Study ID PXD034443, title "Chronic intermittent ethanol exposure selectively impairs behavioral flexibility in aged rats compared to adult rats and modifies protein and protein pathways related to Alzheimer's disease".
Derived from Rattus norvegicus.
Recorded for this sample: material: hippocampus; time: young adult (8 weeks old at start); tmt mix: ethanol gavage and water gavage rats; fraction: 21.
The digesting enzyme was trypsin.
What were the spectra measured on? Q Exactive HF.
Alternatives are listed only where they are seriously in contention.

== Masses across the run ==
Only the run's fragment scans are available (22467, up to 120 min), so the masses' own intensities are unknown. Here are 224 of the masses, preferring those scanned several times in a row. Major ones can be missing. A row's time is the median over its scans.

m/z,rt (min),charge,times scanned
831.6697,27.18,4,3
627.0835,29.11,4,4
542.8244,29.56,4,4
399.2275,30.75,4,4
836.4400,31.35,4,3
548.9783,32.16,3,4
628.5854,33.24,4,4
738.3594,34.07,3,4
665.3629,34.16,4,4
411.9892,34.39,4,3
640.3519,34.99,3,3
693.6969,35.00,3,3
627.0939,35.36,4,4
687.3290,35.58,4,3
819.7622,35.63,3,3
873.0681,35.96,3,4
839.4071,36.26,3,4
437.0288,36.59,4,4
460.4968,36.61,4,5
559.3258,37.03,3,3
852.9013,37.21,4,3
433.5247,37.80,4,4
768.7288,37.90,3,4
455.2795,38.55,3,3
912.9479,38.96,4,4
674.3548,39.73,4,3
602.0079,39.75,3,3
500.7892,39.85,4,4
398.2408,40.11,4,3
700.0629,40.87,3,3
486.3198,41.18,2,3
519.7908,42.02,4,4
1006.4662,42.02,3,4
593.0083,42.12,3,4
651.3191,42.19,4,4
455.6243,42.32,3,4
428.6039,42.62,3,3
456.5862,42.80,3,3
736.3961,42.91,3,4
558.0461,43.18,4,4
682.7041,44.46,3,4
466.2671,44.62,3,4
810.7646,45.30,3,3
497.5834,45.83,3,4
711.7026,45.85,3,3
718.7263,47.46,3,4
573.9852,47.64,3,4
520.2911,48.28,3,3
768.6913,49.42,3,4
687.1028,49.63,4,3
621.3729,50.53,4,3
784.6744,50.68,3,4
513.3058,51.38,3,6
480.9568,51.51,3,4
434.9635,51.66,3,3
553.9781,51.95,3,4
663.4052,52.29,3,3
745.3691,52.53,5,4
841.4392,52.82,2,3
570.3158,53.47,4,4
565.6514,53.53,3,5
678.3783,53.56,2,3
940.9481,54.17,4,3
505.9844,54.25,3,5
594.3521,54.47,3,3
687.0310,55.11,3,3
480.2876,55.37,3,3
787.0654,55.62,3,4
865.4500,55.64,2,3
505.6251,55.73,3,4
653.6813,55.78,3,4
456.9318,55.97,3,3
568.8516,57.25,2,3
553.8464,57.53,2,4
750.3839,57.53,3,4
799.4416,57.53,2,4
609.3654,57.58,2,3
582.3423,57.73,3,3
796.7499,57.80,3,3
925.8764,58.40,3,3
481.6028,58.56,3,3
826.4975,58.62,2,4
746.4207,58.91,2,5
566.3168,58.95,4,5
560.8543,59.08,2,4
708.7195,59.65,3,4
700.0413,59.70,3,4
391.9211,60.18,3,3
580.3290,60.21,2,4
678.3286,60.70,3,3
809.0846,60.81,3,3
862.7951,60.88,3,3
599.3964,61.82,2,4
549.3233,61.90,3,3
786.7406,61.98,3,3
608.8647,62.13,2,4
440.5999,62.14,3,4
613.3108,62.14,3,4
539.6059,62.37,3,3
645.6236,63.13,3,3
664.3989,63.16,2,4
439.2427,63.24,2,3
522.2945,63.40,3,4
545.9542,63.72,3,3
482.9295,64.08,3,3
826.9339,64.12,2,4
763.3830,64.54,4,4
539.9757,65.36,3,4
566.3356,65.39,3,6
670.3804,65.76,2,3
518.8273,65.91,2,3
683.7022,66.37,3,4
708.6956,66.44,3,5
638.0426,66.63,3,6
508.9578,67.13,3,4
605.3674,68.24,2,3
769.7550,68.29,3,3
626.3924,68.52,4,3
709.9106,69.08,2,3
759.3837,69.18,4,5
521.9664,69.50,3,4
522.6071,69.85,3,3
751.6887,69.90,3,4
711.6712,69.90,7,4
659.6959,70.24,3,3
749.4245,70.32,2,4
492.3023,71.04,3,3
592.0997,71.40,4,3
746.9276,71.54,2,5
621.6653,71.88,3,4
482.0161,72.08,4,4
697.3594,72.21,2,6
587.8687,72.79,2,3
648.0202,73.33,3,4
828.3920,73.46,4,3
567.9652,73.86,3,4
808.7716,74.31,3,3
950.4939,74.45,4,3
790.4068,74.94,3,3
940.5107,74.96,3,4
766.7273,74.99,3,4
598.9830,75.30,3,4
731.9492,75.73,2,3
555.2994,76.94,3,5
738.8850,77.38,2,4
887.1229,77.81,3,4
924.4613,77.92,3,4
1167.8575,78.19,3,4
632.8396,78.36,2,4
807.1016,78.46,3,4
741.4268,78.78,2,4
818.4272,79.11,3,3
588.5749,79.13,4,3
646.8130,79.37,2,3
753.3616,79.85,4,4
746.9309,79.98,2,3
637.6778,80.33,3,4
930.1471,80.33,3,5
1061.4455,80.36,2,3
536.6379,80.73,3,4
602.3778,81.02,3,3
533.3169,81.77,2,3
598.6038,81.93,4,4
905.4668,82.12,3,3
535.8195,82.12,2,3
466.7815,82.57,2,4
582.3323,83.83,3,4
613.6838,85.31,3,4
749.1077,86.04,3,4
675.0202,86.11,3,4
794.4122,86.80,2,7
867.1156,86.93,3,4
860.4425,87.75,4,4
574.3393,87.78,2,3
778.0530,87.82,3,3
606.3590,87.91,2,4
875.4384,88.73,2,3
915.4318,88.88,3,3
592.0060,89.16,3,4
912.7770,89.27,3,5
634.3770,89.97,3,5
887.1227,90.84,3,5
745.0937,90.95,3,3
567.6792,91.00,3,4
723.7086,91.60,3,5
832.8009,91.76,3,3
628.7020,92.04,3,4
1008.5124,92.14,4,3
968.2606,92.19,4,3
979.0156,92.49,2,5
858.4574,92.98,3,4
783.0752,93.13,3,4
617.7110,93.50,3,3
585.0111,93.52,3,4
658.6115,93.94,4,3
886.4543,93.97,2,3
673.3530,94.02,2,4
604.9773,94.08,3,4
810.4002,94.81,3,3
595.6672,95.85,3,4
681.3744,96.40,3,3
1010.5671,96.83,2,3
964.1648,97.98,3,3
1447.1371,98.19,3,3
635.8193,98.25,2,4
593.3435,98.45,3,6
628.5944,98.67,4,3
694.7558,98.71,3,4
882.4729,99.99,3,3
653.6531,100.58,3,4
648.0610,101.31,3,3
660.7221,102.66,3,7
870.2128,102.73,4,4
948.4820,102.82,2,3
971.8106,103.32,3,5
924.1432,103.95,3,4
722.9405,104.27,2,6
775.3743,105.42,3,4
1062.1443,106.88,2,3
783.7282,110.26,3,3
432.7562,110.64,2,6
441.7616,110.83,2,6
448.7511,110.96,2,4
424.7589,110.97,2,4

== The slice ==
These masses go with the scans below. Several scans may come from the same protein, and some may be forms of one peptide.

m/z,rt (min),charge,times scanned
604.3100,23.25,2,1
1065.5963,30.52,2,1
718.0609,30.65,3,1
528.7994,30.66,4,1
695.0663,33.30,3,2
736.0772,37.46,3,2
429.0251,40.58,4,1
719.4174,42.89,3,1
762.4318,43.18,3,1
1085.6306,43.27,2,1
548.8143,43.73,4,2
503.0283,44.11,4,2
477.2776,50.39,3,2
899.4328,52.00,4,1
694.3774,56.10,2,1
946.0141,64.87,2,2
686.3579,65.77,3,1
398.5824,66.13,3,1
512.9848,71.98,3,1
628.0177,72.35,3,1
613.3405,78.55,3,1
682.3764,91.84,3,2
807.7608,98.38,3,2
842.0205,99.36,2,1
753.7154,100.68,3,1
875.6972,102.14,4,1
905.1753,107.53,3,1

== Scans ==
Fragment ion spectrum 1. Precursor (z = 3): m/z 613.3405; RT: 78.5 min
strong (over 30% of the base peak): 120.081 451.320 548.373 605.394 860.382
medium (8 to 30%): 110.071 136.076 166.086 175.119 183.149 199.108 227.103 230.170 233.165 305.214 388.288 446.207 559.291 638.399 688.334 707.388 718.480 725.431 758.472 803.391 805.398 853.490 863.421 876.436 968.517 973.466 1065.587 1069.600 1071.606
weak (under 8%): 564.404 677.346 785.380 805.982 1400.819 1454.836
Fragment ions: 451.320 (y1 +K(tmtpro)), 548.373 (y2 +P), 605.394 (y3 +G), 718.480 (y4 +I), 446.207 (b5), 559.291 (b6 +L), 688.334 (b7 +E), 860.382 (b9 +GD), 973.466 (b10 +I), 120.081 (imm F), 305.214 (cleaved tag)
First choice: VM(ox)AGALEGDIFIGPK(tmtpro)
ID confidence: 0.50
Also possible: VM(ox)AGALEGDLFIGPK(tmtpro) [0.50]
Leucine and isoleucine cannot be told apart here.

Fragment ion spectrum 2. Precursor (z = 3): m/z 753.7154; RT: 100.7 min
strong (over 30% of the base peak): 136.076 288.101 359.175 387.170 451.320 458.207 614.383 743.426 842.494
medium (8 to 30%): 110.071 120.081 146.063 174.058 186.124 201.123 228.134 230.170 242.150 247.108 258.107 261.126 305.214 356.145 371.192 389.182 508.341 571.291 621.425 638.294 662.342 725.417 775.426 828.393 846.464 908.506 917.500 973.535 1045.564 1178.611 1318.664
Fragment ions: 451.320 (y1 +K(tmtpro)), 614.383 (y2 +Y), 743.426 (y3 +E), 842.494 (y4 +V), 973.535 (y5 +M), 1318.664 (y10), 174.058 (b1 +(ac)-M), 288.101 (b2 +N), 387.170 (b3 +V), 458.207 (b4 +A), 571.291 (b5 +L), 828.393 (b7 +QE), 725.417 (y3-H2O), 146.063 (a1), 359.175 (a3), 242.150 (internal-LQ), 258.107 (internal-QE), 371.192 (internal-LQE), 136.076 (imm Y), 305.214 (cleaved tag)
First choice: (ac)-MNVALQELGSGGSMVEYK(tmtpro)
ID confidence: 0.99

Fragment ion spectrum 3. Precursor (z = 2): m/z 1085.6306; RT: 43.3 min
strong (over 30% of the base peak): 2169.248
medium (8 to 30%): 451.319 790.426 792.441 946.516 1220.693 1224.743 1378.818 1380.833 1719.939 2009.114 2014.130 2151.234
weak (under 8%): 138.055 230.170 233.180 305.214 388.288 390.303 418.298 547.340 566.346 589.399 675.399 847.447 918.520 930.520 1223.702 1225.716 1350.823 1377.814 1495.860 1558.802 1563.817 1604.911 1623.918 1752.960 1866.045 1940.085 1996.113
Fragment ions: 451.319 (y1 +K(tmtpro)), 566.346 (y2 +D), 792.441 (y4 +PE), 1224.743 (y5 +K(tmtpro)), 1380.833 (y7 +GV), 1495.860 (y8 +D), 1623.918 (y9 +Q), 1752.960 (y10 +E), 418.298 (b1 +(tmtpro)-I), 547.340 (b2 +E), 675.399 (b3 +Q), 790.426 (b4 +D), 847.447 (b5 +G), 946.516 (b6 +V), 1378.818 (b7 +K(tmtpro)), 1604.911 (b9 +PE), 1719.939 (b10 +D), 390.303 (a1), 918.520 (a6), 1350.823 (a7), 589.399 (internal-GVK(tmtpro)), 305.214 (cleaved tag)
First choice: (tmtpro)-IEQDGVK(tmtpro)PEDK(tmtpro)
ID confidence: 0.99

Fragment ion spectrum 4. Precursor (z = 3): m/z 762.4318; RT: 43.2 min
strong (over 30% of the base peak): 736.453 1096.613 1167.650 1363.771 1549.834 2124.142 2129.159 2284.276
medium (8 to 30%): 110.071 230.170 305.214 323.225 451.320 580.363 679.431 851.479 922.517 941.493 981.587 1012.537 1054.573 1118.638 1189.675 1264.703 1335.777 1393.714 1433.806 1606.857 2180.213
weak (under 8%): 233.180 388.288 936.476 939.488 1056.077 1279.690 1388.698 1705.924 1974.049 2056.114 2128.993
Fragment ions: 451.320 (y1 +K(tmtpro)), 580.363 (y2 +E), 679.431 (y3 +V), 736.453 (y4 +G), 851.479 (y5 +D), 922.517 (y6 +A), 1118.638 (y8 +PV), 1189.675 (y9 +A), 981.587 (b3 +(tmtpro)-EK(tmtpro)D), 1096.613 (b4 +D), 1167.650 (b5 +A), 1264.703 (b6 +P), 1363.771 (b7 +V), 1549.834 (b9 +AD), 1606.857 (b10 +G), 1705.924 (b11 +V), 1335.777 (a7), 305.214 (cleaved tag)
First choice: (tmtpro)-EK(tmtpro)DDAPVADGVEK(tmtpro)
ID confidence: 0.99

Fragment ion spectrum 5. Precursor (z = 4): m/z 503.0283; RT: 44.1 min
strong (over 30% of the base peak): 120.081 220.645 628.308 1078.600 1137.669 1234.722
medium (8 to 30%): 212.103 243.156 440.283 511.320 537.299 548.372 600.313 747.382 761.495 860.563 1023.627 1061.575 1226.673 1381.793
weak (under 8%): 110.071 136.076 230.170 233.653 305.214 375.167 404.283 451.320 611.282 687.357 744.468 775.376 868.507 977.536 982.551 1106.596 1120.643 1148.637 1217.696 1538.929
Fragment ions: 451.320 (y1 +K(tmtpro)), 548.372 (y2 +P), 761.495 (y4 +GR), 860.563 (y5 +V), 1023.627 (y6 +Y), 1137.669 (y7 +N), 1234.722 (y8 +P), 1381.793 (y9 +F), 628.308 (b2 +(tmtpro)-YC(cam)), 775.376 (b3 +F), 744.468 (y4-NH3), 1120.643 (y7-NH3), 1217.696 (y8-NH3), 440.283 (a1), 600.313 (a2), 747.382 (a3), 212.103 (internal-PN), 375.167 (internal-PNY), 687.357 (internal-PNYVGR), 120.081 (imm F), 136.076 (imm Y), 305.214 (cleaved tag)
First choice: (tmtpro)-YC(cam)FPNYVGRPK(tmtpro)
ID confidence: 0.99

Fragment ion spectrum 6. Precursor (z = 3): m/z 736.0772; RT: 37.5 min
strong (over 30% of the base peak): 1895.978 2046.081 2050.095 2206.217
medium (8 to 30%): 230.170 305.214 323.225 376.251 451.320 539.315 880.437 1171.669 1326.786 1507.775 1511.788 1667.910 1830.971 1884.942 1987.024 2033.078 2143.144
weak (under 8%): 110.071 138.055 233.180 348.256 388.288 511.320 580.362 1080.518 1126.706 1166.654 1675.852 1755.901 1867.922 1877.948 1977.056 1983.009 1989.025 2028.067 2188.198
Fragment ions: 451.320 (y1 +K(tmtpro)), 580.362 (y2 +E), 1126.706 (y4 +NK(tmtpro)), 1326.786 (y6 +AE), 1667.910 (y9 +PED), 1830.971 (y10 +Y), 376.251 (b1 +(tmtpro)-A), 539.315 (b2 +Y), 880.437 (b5 +PED), 1080.518 (b7 +AE), 1755.901 (b10 +NK(tmtpro)E), 348.256 (a1), 511.320 (a2), 2206.217 (prec), 305.214 (cleaved tag)
First choice: (tmtpro)-AYPEDAENK(tmtpro)EK(tmtpro)
ID confidence: 0.99

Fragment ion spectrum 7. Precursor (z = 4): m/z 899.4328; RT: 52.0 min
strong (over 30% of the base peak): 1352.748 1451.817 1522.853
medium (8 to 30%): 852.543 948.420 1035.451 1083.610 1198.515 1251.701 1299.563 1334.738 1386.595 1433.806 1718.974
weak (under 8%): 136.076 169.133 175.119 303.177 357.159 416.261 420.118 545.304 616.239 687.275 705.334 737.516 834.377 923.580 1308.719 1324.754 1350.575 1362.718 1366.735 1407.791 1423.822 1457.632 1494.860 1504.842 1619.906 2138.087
Fragment ions: 175.119 (y1 +R), 303.177 (y2 +Q), 416.261 (y3 +L), 545.304 (y4 +E), 705.334 (y5 +C(cam)), 834.377 (y6 +E), 948.420 (y7 +N), 1035.451 (y8 +S), 1198.515 (y9 +Y), 1299.563 (y10 +T), 1386.595 (y11 +S), 1457.632 (y12 +A), 737.516 (b1 +(tmtpro)-K(tmtpro)), 852.543 (b2 +N(deam)), 923.580 (b3 +A), 1083.610 (b4 +C(cam)), 1251.701 (b6 +PA), 1352.748 (b7 +T), 1451.817 (b8 +V), 1522.853 (b9 +A), 1619.906 (b10 +P), 1718.974 (b11 +V), 2138.087 (b15), 1334.738 (b7-H2O), 1433.806 (b8-H2O), 1504.842 (b9-H2O), 1324.754 (a7), 1423.822 (a8), 1494.860 (a9), 357.159 (internal-PVC(cam)), 420.118 (internal-C(cam)GSD), 616.239 (internal-PVC(cam)GSD), 136.076 (imm Y)
First choice: (tmtpro)-K(tmtpro)N(deam)AC(cam)PATVAPVC(cam)GSDASTYSNEC(cam)ELQR
ID confidence: 0.99

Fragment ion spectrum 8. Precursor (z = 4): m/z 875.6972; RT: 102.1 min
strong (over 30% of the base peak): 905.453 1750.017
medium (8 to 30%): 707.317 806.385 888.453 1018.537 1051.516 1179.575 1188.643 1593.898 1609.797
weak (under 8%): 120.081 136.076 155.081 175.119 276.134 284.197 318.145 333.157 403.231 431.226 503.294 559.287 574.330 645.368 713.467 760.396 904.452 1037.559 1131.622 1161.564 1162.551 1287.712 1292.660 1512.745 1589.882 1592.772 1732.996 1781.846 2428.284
Fragment ions: 175.119 (y1 +R), 503.294 (y4 +NTL), 574.330 (y5 +A), 645.368 (y6 +A), 760.396 (y7 +D), 888.453 (y8 +Q), 1051.516 (y9 +Y), 1179.575 (y10 +Q), 1292.660 (y11 +L), 1512.745 (y13 +GY), 1609.797 (y14 +P), 1781.846 (y16 +GD), 707.317 (b4), 806.385 (b5 +V), 905.453 (b6 +V), 1018.537 (b7 +I), 1131.622 (b8 +L), 1188.643 (b9 +G), 1287.712 (b10 +V), 1161.564 (y10-H2O), 1162.551 (y10-NH3), 1592.772 (y14-NH3), 155.081 (internal-PG), 276.134 (internal-FQ), 284.197 (internal-ILG), 318.145 (internal-PGY), 333.157 (internal-FQG), 431.226 (internal-PGYL), 559.287 (internal-PGYLQ), 120.081 (imm F), 136.076 (imm Y)
First choice: (tmtpro)-DGDDVVILGVFQGVGDPGYLQYQDAANTLR
ID confidence: 0.99

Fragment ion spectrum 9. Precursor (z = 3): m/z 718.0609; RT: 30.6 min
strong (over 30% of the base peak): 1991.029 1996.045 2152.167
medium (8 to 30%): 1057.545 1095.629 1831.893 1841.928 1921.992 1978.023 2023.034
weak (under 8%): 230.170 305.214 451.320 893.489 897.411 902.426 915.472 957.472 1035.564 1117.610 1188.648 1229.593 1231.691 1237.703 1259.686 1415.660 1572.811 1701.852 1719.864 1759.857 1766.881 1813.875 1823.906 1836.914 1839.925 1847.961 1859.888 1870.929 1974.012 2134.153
Fragment ions: 451.320 (y1 +K(tmtpro)), 893.489 (y5), 1035.564 (y7 +AA), 1229.593 (y9 +GD(na)), 1415.660 (y11 +GE), 1117.610 (b5), 1188.648 (b6 +A), 1259.686 (b7 +A), 1572.811 (b10 +PSE), 1701.852 (b11 +E), 1231.691 (a7), 2152.167 (prec), 305.214 (cleaved tag)
First choice: (tmtpro)-K(tmtpro)GEGDAAPSEEK(tmtpro) and a sodium ion in place of a proton (+21.982 Da), position not fixed by the fragments
ID confidence: 0.40

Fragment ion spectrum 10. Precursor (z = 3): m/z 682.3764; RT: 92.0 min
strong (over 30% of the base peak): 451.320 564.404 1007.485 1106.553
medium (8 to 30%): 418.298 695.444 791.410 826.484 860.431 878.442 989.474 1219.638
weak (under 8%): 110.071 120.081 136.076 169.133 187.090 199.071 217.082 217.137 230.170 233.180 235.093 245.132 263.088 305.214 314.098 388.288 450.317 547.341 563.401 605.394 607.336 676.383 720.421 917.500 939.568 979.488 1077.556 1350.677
Fragment ions: 451.320 (y1 +K(tmtpro)), 564.404 (y2 +I), 695.444 (y3 +M), 826.484 (y4 +M), 939.568 (y5 +L), 418.298 (b1 +(tmtpro)-I), 547.341 (b2 +E), 676.383 (b3 +E), 791.410 (b4 +D), 878.442 (b5 +S), 1007.485 (b6 +E), 1106.553 (b7 +V), 1219.638 (b8 +L), 1350.677 (b9 +M), 860.431 (b5-H2O), 989.474 (b6-H2O), 979.488 (a6), 199.071 (internal-SE-H2O), 217.082 (internal-SE), 217.137 (internal-LM-CO), 235.093 (internal-MM-CO), 245.132 (internal-LM), 263.088 (internal-MM), 305.214 (cleaved tag)
First choice: (tmtpro)-IEEDSEVLMMIK(tmtpro)
ID confidence: 0.99

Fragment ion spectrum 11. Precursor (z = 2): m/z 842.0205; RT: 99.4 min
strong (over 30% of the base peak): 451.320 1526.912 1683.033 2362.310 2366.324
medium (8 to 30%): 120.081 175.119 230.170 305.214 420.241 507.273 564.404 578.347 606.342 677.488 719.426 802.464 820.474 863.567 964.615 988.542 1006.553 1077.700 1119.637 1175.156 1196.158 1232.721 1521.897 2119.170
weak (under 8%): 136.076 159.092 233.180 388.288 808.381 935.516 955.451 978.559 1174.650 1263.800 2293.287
Fragment ions: 451.320 (y1 +K(tmtpro)), 564.404 (y2 +L), 677.488 (y3 +L), 863.567 (y4 +W), 964.615 (y5 +T), 1077.700 (y6 +L), 1263.800 (y8 +SV), 420.241 (b1 +(tmtpro)-D), 507.273 (b2 +S), 606.342 (b3 +V), 719.426 (b4 +L), 820.474 (b5 +T), 1006.553 (b6 +W), 1119.637 (b7 +L), 1232.721 (b8 +L), 802.464 (b5-H2O), 988.542 (b6-H2O), 578.347 (a3), 978.559 (a6), 1683.033 (prec), 159.092 (imm W), 305.214 (cleaved tag)
First choice: (tmtpro)-DSVLTWLLK(tmtpro)
ID confidence: 0.99

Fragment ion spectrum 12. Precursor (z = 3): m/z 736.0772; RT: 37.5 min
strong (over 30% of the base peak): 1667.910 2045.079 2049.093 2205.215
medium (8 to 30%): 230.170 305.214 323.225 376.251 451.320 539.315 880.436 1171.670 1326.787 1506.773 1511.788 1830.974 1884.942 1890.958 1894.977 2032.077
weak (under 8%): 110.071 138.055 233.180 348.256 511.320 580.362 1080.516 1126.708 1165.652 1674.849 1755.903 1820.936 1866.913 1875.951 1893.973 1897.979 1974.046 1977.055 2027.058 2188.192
The same precursor as scan 6 and at about the same time. Recurring here: scan 6's b7, b10, y1, y2, y4, y6, y9 and y10.
Fragment ions: 451.320 (y1 +K(tmtpro)), 580.362 (y2 +E), 1126.708 (y4 +NK(tmtpro)), 1326.787 (y6 +AE), 1667.910 (y9 +PED), 1830.974 (y10 +Y), 376.251 (b1 +(tmtpro)-A), 539.315 (b2 +Y), 880.436 (b5 +PED), 1080.516 (b7 +AE), 1755.903 (b10 +NK(tmtpro)E), 348.256 (a1), 511.320 (a2), 305.214 (cleaved tag)
First choice: (tmtpro)-AYPEDAENK(tmtpro)EK(tmtpro)
ID confidence: 0.99

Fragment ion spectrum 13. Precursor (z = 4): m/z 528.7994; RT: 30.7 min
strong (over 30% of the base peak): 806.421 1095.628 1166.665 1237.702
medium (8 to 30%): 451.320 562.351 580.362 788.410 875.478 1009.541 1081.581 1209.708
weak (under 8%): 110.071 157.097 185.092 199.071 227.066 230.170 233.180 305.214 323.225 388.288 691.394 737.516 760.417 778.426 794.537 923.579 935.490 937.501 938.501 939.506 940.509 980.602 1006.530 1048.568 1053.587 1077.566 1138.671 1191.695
Fragment ions: 451.320 (y1 +K(tmtpro)), 580.362 (y2 +E), 778.426 (y4 +S(-h2o)E), 875.478 (y5 +P), 737.516 (b1 +(tmtpro)-K(tmtpro)), 794.537 (b2 +G), 923.579 (b3 +E), 980.602 (b4 +G), 1095.628 (b5 +D), 1166.665 (b6 +A), 1237.702 (b7 +A), 562.351 (y2-H2O), 691.394 (y3-H2O), 760.417 (y4-H2O), 1138.671 (a6), 1209.708 (a7), 199.071 (internal-S(-h2o)E), 305.214 (cleaved tag)
First choice: (tmtpro)-K(tmtpro)GEGDAAPS(-h2o)EEK(tmtpro)
ID confidence: 0.45
Also possible: (tmtpro)-K(tmtpro)GEGDAAPSE(-h2o)EK(tmtpro) [0.40]
These differ only in where the modification sits.

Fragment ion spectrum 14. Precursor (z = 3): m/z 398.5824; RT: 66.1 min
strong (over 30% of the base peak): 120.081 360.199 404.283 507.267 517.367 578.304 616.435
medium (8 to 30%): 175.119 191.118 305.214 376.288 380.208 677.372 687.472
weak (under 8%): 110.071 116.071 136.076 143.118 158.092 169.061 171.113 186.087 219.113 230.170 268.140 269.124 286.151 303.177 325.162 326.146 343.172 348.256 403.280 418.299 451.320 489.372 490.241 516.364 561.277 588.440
Fragment ions: 175.119 (y1 +R), 303.177 (y2 +Q), 360.199 (y3 +G), 507.267 (y4 +F), 578.304 (y5 +A), 677.372 (y6 +V), 404.283 (b1 +(tmtpro)-V), 517.367 (b2 +L), 616.435 (b3 +V), 687.472 (b4 +A), 158.092 (y1-NH3), 286.151 (y2-NH3), 343.172 (y3-NH3), 490.241 (y4-NH3), 561.277 (y5-NH3), 376.288 (a1), 489.372 (a2), 588.440 (a3), 143.118 (internal-VA-CO), 171.113 (internal-VA), 186.087 (internal-GQ), 191.118 (internal-AF-CO), 219.113 (internal-AF), 120.081 (imm F), 305.214 (cleaved tag)
First choice: (tmtpro)-VLVAFGQR
ID confidence: 0.99

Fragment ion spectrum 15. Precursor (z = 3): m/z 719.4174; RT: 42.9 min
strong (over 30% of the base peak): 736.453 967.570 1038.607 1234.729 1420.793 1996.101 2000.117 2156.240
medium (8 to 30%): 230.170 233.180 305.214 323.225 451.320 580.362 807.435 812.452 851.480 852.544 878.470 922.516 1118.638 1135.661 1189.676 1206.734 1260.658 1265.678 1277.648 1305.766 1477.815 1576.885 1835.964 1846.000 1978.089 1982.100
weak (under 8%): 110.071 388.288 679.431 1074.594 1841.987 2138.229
Against scan 4, the neutral mass is about 129.04 Da lighter. The peaks in common include that scan's y1, y2, y3, y4, y5, y6, y8 and y9. Moved by the same mass: that scan's b3 to 852.544 (b2 here), b4 to 967.570 (b3 here), b5 to 1038.607 (b4 here), b6 to 1135.661 (b5 here), b7 to 1234.729 (b6 here).
Fragment ions: 451.320 (y1 +K(tmtpro)), 580.362 (y2 +E), 679.431 (y3 +V), 736.453 (y4 +G), 851.480 (y5 +D), 922.516 (y6 +A), 1118.638 (y8 +PV), 1189.676 (y9 +A), 852.544 (b2 +(tmtpro)-K(tmtpro)D), 967.570 (b3 +D), 1038.607 (b4 +A), 1135.661 (b5 +P), 1234.729 (b6 +V), 1305.766 (b7 +A), 1420.793 (b8 +D), 1477.815 (b9 +G), 1576.885 (b10 +V), 1206.734 (a6), 2156.240 (prec), 305.214 (cleaved tag)
First choice: (tmtpro)-K(tmtpro)DDAPVADGVEK(tmtpro)
ID confidence: 0.99

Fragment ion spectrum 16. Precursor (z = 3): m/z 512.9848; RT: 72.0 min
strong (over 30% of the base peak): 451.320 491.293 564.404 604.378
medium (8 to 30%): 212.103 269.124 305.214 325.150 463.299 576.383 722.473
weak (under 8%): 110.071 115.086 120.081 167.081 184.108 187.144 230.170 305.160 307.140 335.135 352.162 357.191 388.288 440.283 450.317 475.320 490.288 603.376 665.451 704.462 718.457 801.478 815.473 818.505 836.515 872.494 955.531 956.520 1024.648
Fragment ions: 451.320 (y1 +K(tmtpro)), 564.404 (y2 +L), 665.451 (y3 +T), 722.473 (y4 +G), 836.515 (y5 +N), 491.293 (b1 +(tmtpro)-W), 604.378 (b2 +L), 815.473 (b4 +PN), 872.494 (b5 +G), 704.462 (y4-H2O), 818.505 (y5-H2O), 955.531 (b6-H2O), 956.520 (b6-NH3), 463.299 (a1), 576.383 (a2), 184.108 (internal-PN-CO), 212.103 (internal-PN), 269.124 (internal-PNG), 305.214 (cleaved tag)
First choice: (tmtpro)-WLPNGTLK(tmtpro)
ID confidence: 0.99

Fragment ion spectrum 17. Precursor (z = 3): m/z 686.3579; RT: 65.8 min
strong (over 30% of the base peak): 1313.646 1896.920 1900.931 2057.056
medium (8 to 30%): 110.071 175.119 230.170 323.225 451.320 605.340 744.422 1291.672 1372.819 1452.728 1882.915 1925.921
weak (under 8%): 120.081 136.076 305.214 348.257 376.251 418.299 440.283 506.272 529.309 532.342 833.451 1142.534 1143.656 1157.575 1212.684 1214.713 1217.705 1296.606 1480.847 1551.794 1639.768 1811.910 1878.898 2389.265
Fragment ions: 175.119 (y1 +R), 506.272 (y4 +PYA), 605.340 (y5 +V), 833.451 (y7 +VE), 1291.672 (y12), 1639.768 (y15 +NPD(na)), 418.299 (b1 +(tmtpro)-I), 532.342 (b2 +N), 1452.728 (b11), 1551.794 (b12 +V), 1811.910 (b14 +PY), 2057.056 (prec), 136.076 (imm Y), 305.214 (cleaved tag)
First choice: (tmtpro)-INPDGSQSVVEVPYAR + a sodium ion in place of a proton (+21.982 Da) (site open)
ID confidence: 0.90

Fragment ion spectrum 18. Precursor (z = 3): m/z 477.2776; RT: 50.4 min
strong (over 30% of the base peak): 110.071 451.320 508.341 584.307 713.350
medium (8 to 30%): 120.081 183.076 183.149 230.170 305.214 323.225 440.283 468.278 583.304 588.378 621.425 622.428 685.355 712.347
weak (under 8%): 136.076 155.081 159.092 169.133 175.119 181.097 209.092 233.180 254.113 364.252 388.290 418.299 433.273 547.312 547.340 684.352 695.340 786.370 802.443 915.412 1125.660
Fragment ions: 451.320 (y1 +K(tmtpro)), 508.341 (y2 +G), 621.425 (y3 +L), 468.278 (b1 +(tmtpro)-Y), 583.304 (b2 +D), 712.347 (b3 +E), 440.283 (a1), 684.352 (a3), 136.076 (imm Y), 305.214 (cleaved tag)
First choice: (tmtpro)-YDEPLGK(tmtpro)
ID confidence: 0.99

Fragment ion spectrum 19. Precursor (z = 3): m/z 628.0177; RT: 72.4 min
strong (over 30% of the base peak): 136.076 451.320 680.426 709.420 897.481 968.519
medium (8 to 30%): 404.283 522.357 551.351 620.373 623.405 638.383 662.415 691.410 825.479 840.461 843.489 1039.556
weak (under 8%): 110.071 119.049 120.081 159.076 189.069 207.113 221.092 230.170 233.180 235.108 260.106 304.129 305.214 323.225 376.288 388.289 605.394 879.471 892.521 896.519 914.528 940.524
Fragment ions: 451.320 (y1 +K(tmtpro)), 522.357 (y2 +A), 623.405 (y3 +T), 680.426 (y4 +G), 843.489 (y5 +Y), 914.528 (y6 +A), 404.283 (b1 +(tmtpro)-V), 551.351 (b2 +F), 638.383 (b3 +S), 709.420 (b4 +A), 840.461 (b5 +M), 897.481 (b6 +G), 968.519 (b7 +A), 1039.556 (b8 +A), 605.394 (y3-H2O), 662.415 (y4-H2O), 825.479 (y5-H2O), 896.519 (y6-H2O), 620.373 (b3-H2O), 691.410 (b4-H2O), 879.471 (b6-H2O), 376.288 (a1), 940.524 (a7), 159.076 (internal-SA), 189.069 (internal-MG), 207.113 (internal-FS-CO), 221.092 (internal-YG), 235.108 (internal-FS), 260.106 (internal-AMG), 120.081 (imm F), 136.076 (imm Y), 305.214 (cleaved tag)
First choice: (tmtpro)-VFSAMGAAYGTAK(tmtpro)
ID confidence: 0.99

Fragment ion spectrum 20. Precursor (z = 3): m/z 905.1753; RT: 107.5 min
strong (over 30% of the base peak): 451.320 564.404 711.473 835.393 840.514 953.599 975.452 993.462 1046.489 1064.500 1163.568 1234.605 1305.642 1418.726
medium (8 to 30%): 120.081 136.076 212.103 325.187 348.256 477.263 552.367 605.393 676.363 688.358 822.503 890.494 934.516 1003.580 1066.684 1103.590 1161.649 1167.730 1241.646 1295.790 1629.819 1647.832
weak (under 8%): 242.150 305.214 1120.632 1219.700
Fragment ions: 451.320 (y1 +K(tmtpro)), 564.404 (y2 +L), 711.473 (y3 +F), 840.514 (y4 +E), 953.599 (y5 +L), 1066.684 (y6 +L), 1167.730 (y7 +T), 1295.790 (y8 +Q), 477.263 (b2 +(tmtpro)-GD), 688.358 (b4 +PN), 835.393 (b5 +M(ox)), 993.462 (b7 +AS), 1064.500 (b8 +A), 1163.568 (b9 +V), 1234.605 (b10 +A), 1305.642 (b11 +A), 1418.726 (b12 +I), 1647.832 (b14 +QT), 822.503 (y4-H2O), 975.452 (b7-H2O), 1046.489 (b8-H2O), 1241.646 (b11-CH4SO), 1629.819 (b14-H2O), 212.103 (internal-PN), 242.150 (internal-IQ), 120.081 (imm F), 305.214 (cleaved tag)
First choice: (tmtpro)-GDPNM(ox)ASAVAAIQTLLEFLK(tmtpro)
ID confidence: 0.99

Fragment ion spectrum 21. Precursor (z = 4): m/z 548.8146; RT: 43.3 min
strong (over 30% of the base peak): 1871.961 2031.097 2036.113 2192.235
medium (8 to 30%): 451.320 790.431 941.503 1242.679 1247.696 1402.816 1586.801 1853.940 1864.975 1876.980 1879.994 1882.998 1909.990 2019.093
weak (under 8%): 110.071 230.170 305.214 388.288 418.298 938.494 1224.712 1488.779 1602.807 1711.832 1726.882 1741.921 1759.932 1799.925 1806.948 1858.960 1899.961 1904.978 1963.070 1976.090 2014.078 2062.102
Fragment ions: nothing assigned
First choice: not identified

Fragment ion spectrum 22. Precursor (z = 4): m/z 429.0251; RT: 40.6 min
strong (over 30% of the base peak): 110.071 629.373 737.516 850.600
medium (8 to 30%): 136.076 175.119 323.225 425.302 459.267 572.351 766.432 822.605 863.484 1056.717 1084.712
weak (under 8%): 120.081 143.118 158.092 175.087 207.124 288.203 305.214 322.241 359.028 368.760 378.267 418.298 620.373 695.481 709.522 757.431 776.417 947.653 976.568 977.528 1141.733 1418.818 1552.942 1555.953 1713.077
Fragment ions: 175.119 (y1 +R), 288.203 (y2 +L), 459.267 (y4 +GN), 572.351 (y5 +L), 629.373 (y6 +G), 766.432 (y7 +H), 863.484 (y8 +P), 976.568 (y9 +L), 737.516 (b1 +(tmtpro)-K(tmtpro)), 850.600 (b2 +L), 947.653 (b3 +P), 1084.712 (b4 +H), 1141.733 (b5 +G), 158.092 (y1-NH3), 709.522 (a1), 822.605 (a2), 1056.717 (a4), 1713.077 (prec), 110.071 (imm H), 305.214 (cleaved tag)
First choice: (tmtpro)-K(tmtpro)LPHGLGNLR
ID confidence: 0.99

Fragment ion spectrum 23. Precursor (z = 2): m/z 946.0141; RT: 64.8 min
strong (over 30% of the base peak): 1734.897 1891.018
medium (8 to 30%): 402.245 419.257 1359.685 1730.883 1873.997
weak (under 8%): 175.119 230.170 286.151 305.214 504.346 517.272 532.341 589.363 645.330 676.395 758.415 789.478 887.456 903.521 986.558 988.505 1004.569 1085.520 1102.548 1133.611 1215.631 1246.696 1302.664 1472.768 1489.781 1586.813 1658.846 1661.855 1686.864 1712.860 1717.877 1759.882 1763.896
Fragment ions: 175.119 (y1 +R), 402.245 (y3 +VQ), 517.272 (y4 +D), 645.330 (y5 +Q), 758.415 (y6 +L), 887.456 (y7 +E), 988.505 (y8 +T), 1102.548 (y9 +N), 1215.631 (y10 +I), 1302.664 (y11 +S), 1359.685 (y12 +G), 1472.768 (y13 +L), 419.257 (b1 +(tmtpro)-N), 532.341 (b2 +L), 589.363 (b3 +G), 676.395 (b4 +S), 789.478 (b5 +I), 903.521 (b6 +N), 1004.569 (b7 +T), 1133.611 (b8 +E), 1246.696 (b9 +L), 1489.781 (b11 +QD), 286.151 (y2-NH3), 1085.520 (y9-NH3), 986.558 (b7-H2O), 504.346 (a2), 1891.018 (prec), 305.214 (cleaved tag)
First choice: (tmtpro)-NLGSINTELQDVQR
ID confidence: 0.99

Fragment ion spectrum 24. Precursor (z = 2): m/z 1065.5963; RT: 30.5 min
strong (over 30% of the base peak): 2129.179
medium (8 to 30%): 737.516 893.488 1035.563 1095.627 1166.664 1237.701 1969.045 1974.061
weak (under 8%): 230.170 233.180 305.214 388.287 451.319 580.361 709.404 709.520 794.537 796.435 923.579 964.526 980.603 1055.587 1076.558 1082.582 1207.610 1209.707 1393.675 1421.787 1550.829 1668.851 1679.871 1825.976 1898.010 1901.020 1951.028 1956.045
Fragment ions: 451.319 (y1 +K(tmtpro)), 580.361 (y2 +E), 709.404 (y3 +E), 796.435 (y4 +S), 893.488 (y5 +P), 964.526 (y6 +A), 1035.563 (y7 +A), 1207.610 (y9 +GD), 1393.675 (y11 +GE), 737.516 (b1 +(tmtpro)-K(tmtpro)), 794.537 (b2 +G), 923.579 (b3 +E), 980.603 (b4 +G), 1095.627 (b5 +D), 1166.664 (b6 +A), 1237.701 (b7 +A), 1421.787 (b9 +PS), 1550.829 (b10 +E), 1679.871 (b11 +E), 709.520 (a1), 1209.707 (a7), 305.214 (cleaved tag)
First choice: (tmtpro)-K(tmtpro)GEGDAAPSEEK(tmtpro)
ID confidence: 0.99

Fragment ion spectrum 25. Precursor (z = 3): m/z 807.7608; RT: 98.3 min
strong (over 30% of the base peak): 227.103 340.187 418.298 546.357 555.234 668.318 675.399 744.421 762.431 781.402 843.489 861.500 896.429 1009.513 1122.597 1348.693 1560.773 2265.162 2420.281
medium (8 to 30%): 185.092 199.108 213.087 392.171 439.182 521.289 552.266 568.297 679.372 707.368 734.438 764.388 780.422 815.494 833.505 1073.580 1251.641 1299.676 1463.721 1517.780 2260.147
Fragment ions: 392.171 (y3 +C(cam)GR), 555.234 (y4 +Y), 668.318 (y5 +I), 781.402 (y6 +L), 896.429 (y7 +D), 1009.513 (y8 +I), 1122.597 (y9 +L), 1251.641 (y10 +E), 1348.693 (y11 +P), 1463.721 (y12 +D), 1560.773 (y13 +P), 418.298 (b1 +(tmtpro)-L), 546.357 (b2 +Q), 675.399 (b3 +E), 762.431 (b4 +S), 861.500 (b5 +V), 1073.580 (b7 +PD), 1299.676 (b9 +PE), 744.421 (b4-H2O), 843.489 (b5-H2O), 734.438 (a4), 833.505 (a5), 185.092 (internal-PD-CO), 199.108 (internal-PE-CO), 213.087 (internal-PD), 227.103 (internal-PE), 340.187 (internal-PEL), 439.182 (internal-PDPE), 552.266 (internal-PDPEL), 568.297 (internal-PELID)
First choice: (tmtpro)-LQESVPDPELIDLIYC(cam)GR
ID confidence: 0.99

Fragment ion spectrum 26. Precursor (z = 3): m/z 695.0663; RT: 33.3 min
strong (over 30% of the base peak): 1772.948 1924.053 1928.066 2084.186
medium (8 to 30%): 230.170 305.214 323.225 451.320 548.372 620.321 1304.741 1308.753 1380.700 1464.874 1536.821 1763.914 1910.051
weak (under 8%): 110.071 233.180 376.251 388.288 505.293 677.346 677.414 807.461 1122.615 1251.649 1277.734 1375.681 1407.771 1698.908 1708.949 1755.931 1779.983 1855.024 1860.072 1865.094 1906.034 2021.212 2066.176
Fragment ions: 451.320 (y1 +K(tmtpro)), 548.372 (y2 +P), 677.414 (y3 +E), 376.251 (b1 +(tmtpro)-A), 505.293 (b2 +E), 620.321 (b3 +D), 677.346 (b4 +G), 1277.734 (b7 +PAK(tmtpro)), 305.214 (cleaved tag)
First choice: (tmtpro)-AEDGPAK(tmtpro)EEPK(tmtpro)
ID confidence: 0.90

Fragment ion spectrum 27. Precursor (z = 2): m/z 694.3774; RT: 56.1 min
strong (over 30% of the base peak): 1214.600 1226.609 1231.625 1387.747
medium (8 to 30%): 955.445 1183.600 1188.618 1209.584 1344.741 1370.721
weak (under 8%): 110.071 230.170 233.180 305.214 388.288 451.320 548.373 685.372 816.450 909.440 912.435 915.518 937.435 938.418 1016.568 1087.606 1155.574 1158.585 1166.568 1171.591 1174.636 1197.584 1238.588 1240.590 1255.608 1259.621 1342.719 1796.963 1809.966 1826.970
Fragment ions: nothing assigned
First choice: no reliable match

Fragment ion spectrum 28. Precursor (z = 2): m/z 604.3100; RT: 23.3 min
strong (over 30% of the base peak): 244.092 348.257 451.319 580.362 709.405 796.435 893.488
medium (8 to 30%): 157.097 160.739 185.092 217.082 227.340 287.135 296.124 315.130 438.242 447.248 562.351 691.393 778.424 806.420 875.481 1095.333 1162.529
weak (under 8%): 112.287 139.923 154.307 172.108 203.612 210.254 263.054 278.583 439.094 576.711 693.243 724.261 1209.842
Fragment ions: 451.319 (y1 +K(tmtpro)), 580.362 (y2 +E), 709.405 (y3 +E), 796.435 (y4 +S), 893.488 (y5 +P), 447.248 (y5²⁺), 244.092 (b3 +AGD), 315.130 (b4 +A), 562.351 (y2-H2O), 691.393 (y3-H2O), 778.424 (y4-H2O), 875.481 (y5-H2O), 438.242 (y5-H2O²⁺), 287.135 (a4), 157.097 (internal-PS-CO), 185.092 (internal-PS), 217.082 (internal-SE)
First choice: AGDAPSEEK(tmtpro)
ID confidence: 0.99

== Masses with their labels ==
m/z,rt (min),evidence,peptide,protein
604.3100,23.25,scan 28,AGDAPSEEK(tmtpro),Gap43
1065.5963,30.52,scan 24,(tmtpro)-K(tmtpro)GEGDAAPSEEK(tmtpro),Gap43
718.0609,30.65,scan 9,(tmtpro)-K(tmtpro)GEGDAAPSEEK(tmtpro) with a sodium ion in place of a proton (+21.982 Da) (unlocalised) (only a guess),"Gap43, if the peptide is right"
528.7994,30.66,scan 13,(tmtpro)-K(tmtpro)GEGDAAPS(-h2o)EEK(tmtpro) (site uncertain),Gap43
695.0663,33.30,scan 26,(tmtpro)-AEDGPAK(tmtpro)EEPK(tmtpro),Gap43
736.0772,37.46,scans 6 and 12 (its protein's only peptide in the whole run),(tmtpro)-AYPEDAENK(tmtpro)EK(tmtpro),Cbx5 (rests on one peptide)
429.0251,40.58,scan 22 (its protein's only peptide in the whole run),(tmtpro)-K(tmtpro)LPHGLGNLR,Shoc2 (rests on one peptide)
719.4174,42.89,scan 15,(tmtpro)-K(tmtpro)DDAPVADGVEK(tmtpro),Gap43
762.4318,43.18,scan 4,(tmtpro)-EK(tmtpro)DDAPVADGVEK(tmtpro),Gap43
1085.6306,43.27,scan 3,(tmtpro)-IEQDGVK(tmtpro)PEDK(tmtpro),Gap43
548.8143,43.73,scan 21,unassigned,-
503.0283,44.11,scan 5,(tmtpro)-YC(cam)FPNYVGRPK(tmtpro),Actr1a
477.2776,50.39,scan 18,(tmtpro)-YDEPLGK(tmtpro),Tbcb
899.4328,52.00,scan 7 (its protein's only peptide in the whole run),(tmtpro)-K(tmtpro)N(deam)AC(cam)PATVAPVC(cam)GSDASTYSNEC(cam)ELQR,Agrn (rests on one peptide)
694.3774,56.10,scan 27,unassigned,-
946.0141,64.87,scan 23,(tmtpro)-NLGSINTELQDVQR,Sec22b
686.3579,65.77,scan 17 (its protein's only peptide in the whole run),"(tmtpro)-INPDGSQSVVEVPYAR plus a sodium ion in place of a proton (+21.982 Da), site not determined",Cnpy2 (rests on one peptide)
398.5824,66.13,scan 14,(tmtpro)-VLVAFGQR,Trappc4
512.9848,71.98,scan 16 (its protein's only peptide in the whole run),(tmtpro)-WLPNGTLK(tmtpro),Acsl1 (or a close relative) (rests on one peptide)
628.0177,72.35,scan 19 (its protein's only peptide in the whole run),(tmtpro)-VFSAMGAAYGTAK(tmtpro),Atp6v0c (rests on one peptide)
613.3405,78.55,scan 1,VM(ox)AGALEGDIFIGPK(tmtpro) (I or L uncertain),Actr1a
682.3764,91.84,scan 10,(tmtpro)-IEEDSEVLMMIK(tmtpro),Cuta
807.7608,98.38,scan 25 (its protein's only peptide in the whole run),(tmtpro)-LQESVPDPELIDLIYC(cam)GR,Ubl7 (rests on one peptide)
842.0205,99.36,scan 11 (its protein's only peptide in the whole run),(tmtpro)-DSVLTWLLK(tmtpro),Kif1c (rests on one peptide)
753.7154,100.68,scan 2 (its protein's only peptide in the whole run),(ac)-MNVALQELGSGGSMVEYK(tmtpro),Ece2 (rests on one peptide)
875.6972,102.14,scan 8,(tmtpro)-DGDDVVILGVFQGVGDPGYLQYQDAANTLR,Pdia4
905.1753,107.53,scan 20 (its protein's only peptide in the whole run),(tmtpro)-GDPNM(ox)ASAVAAIQTLLEFLK(tmtpro),Eif2b1 (rests on one peptide)

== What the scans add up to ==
- Scans 1 and 5: 2 peptides of Alpha-centractin (Actr1a, P85515). These scans cover residues 33-43 and 47-61 of its 376 residues.
- Scans 3, 4, 13, 15, 24, 26 and 28: 6 peptides of Neuromodulin (Gap43, P07936). These scans cover residues 20-30, 68-80, 105-125 and 147-157 of its 226 residues. Scan 9 may belong here too.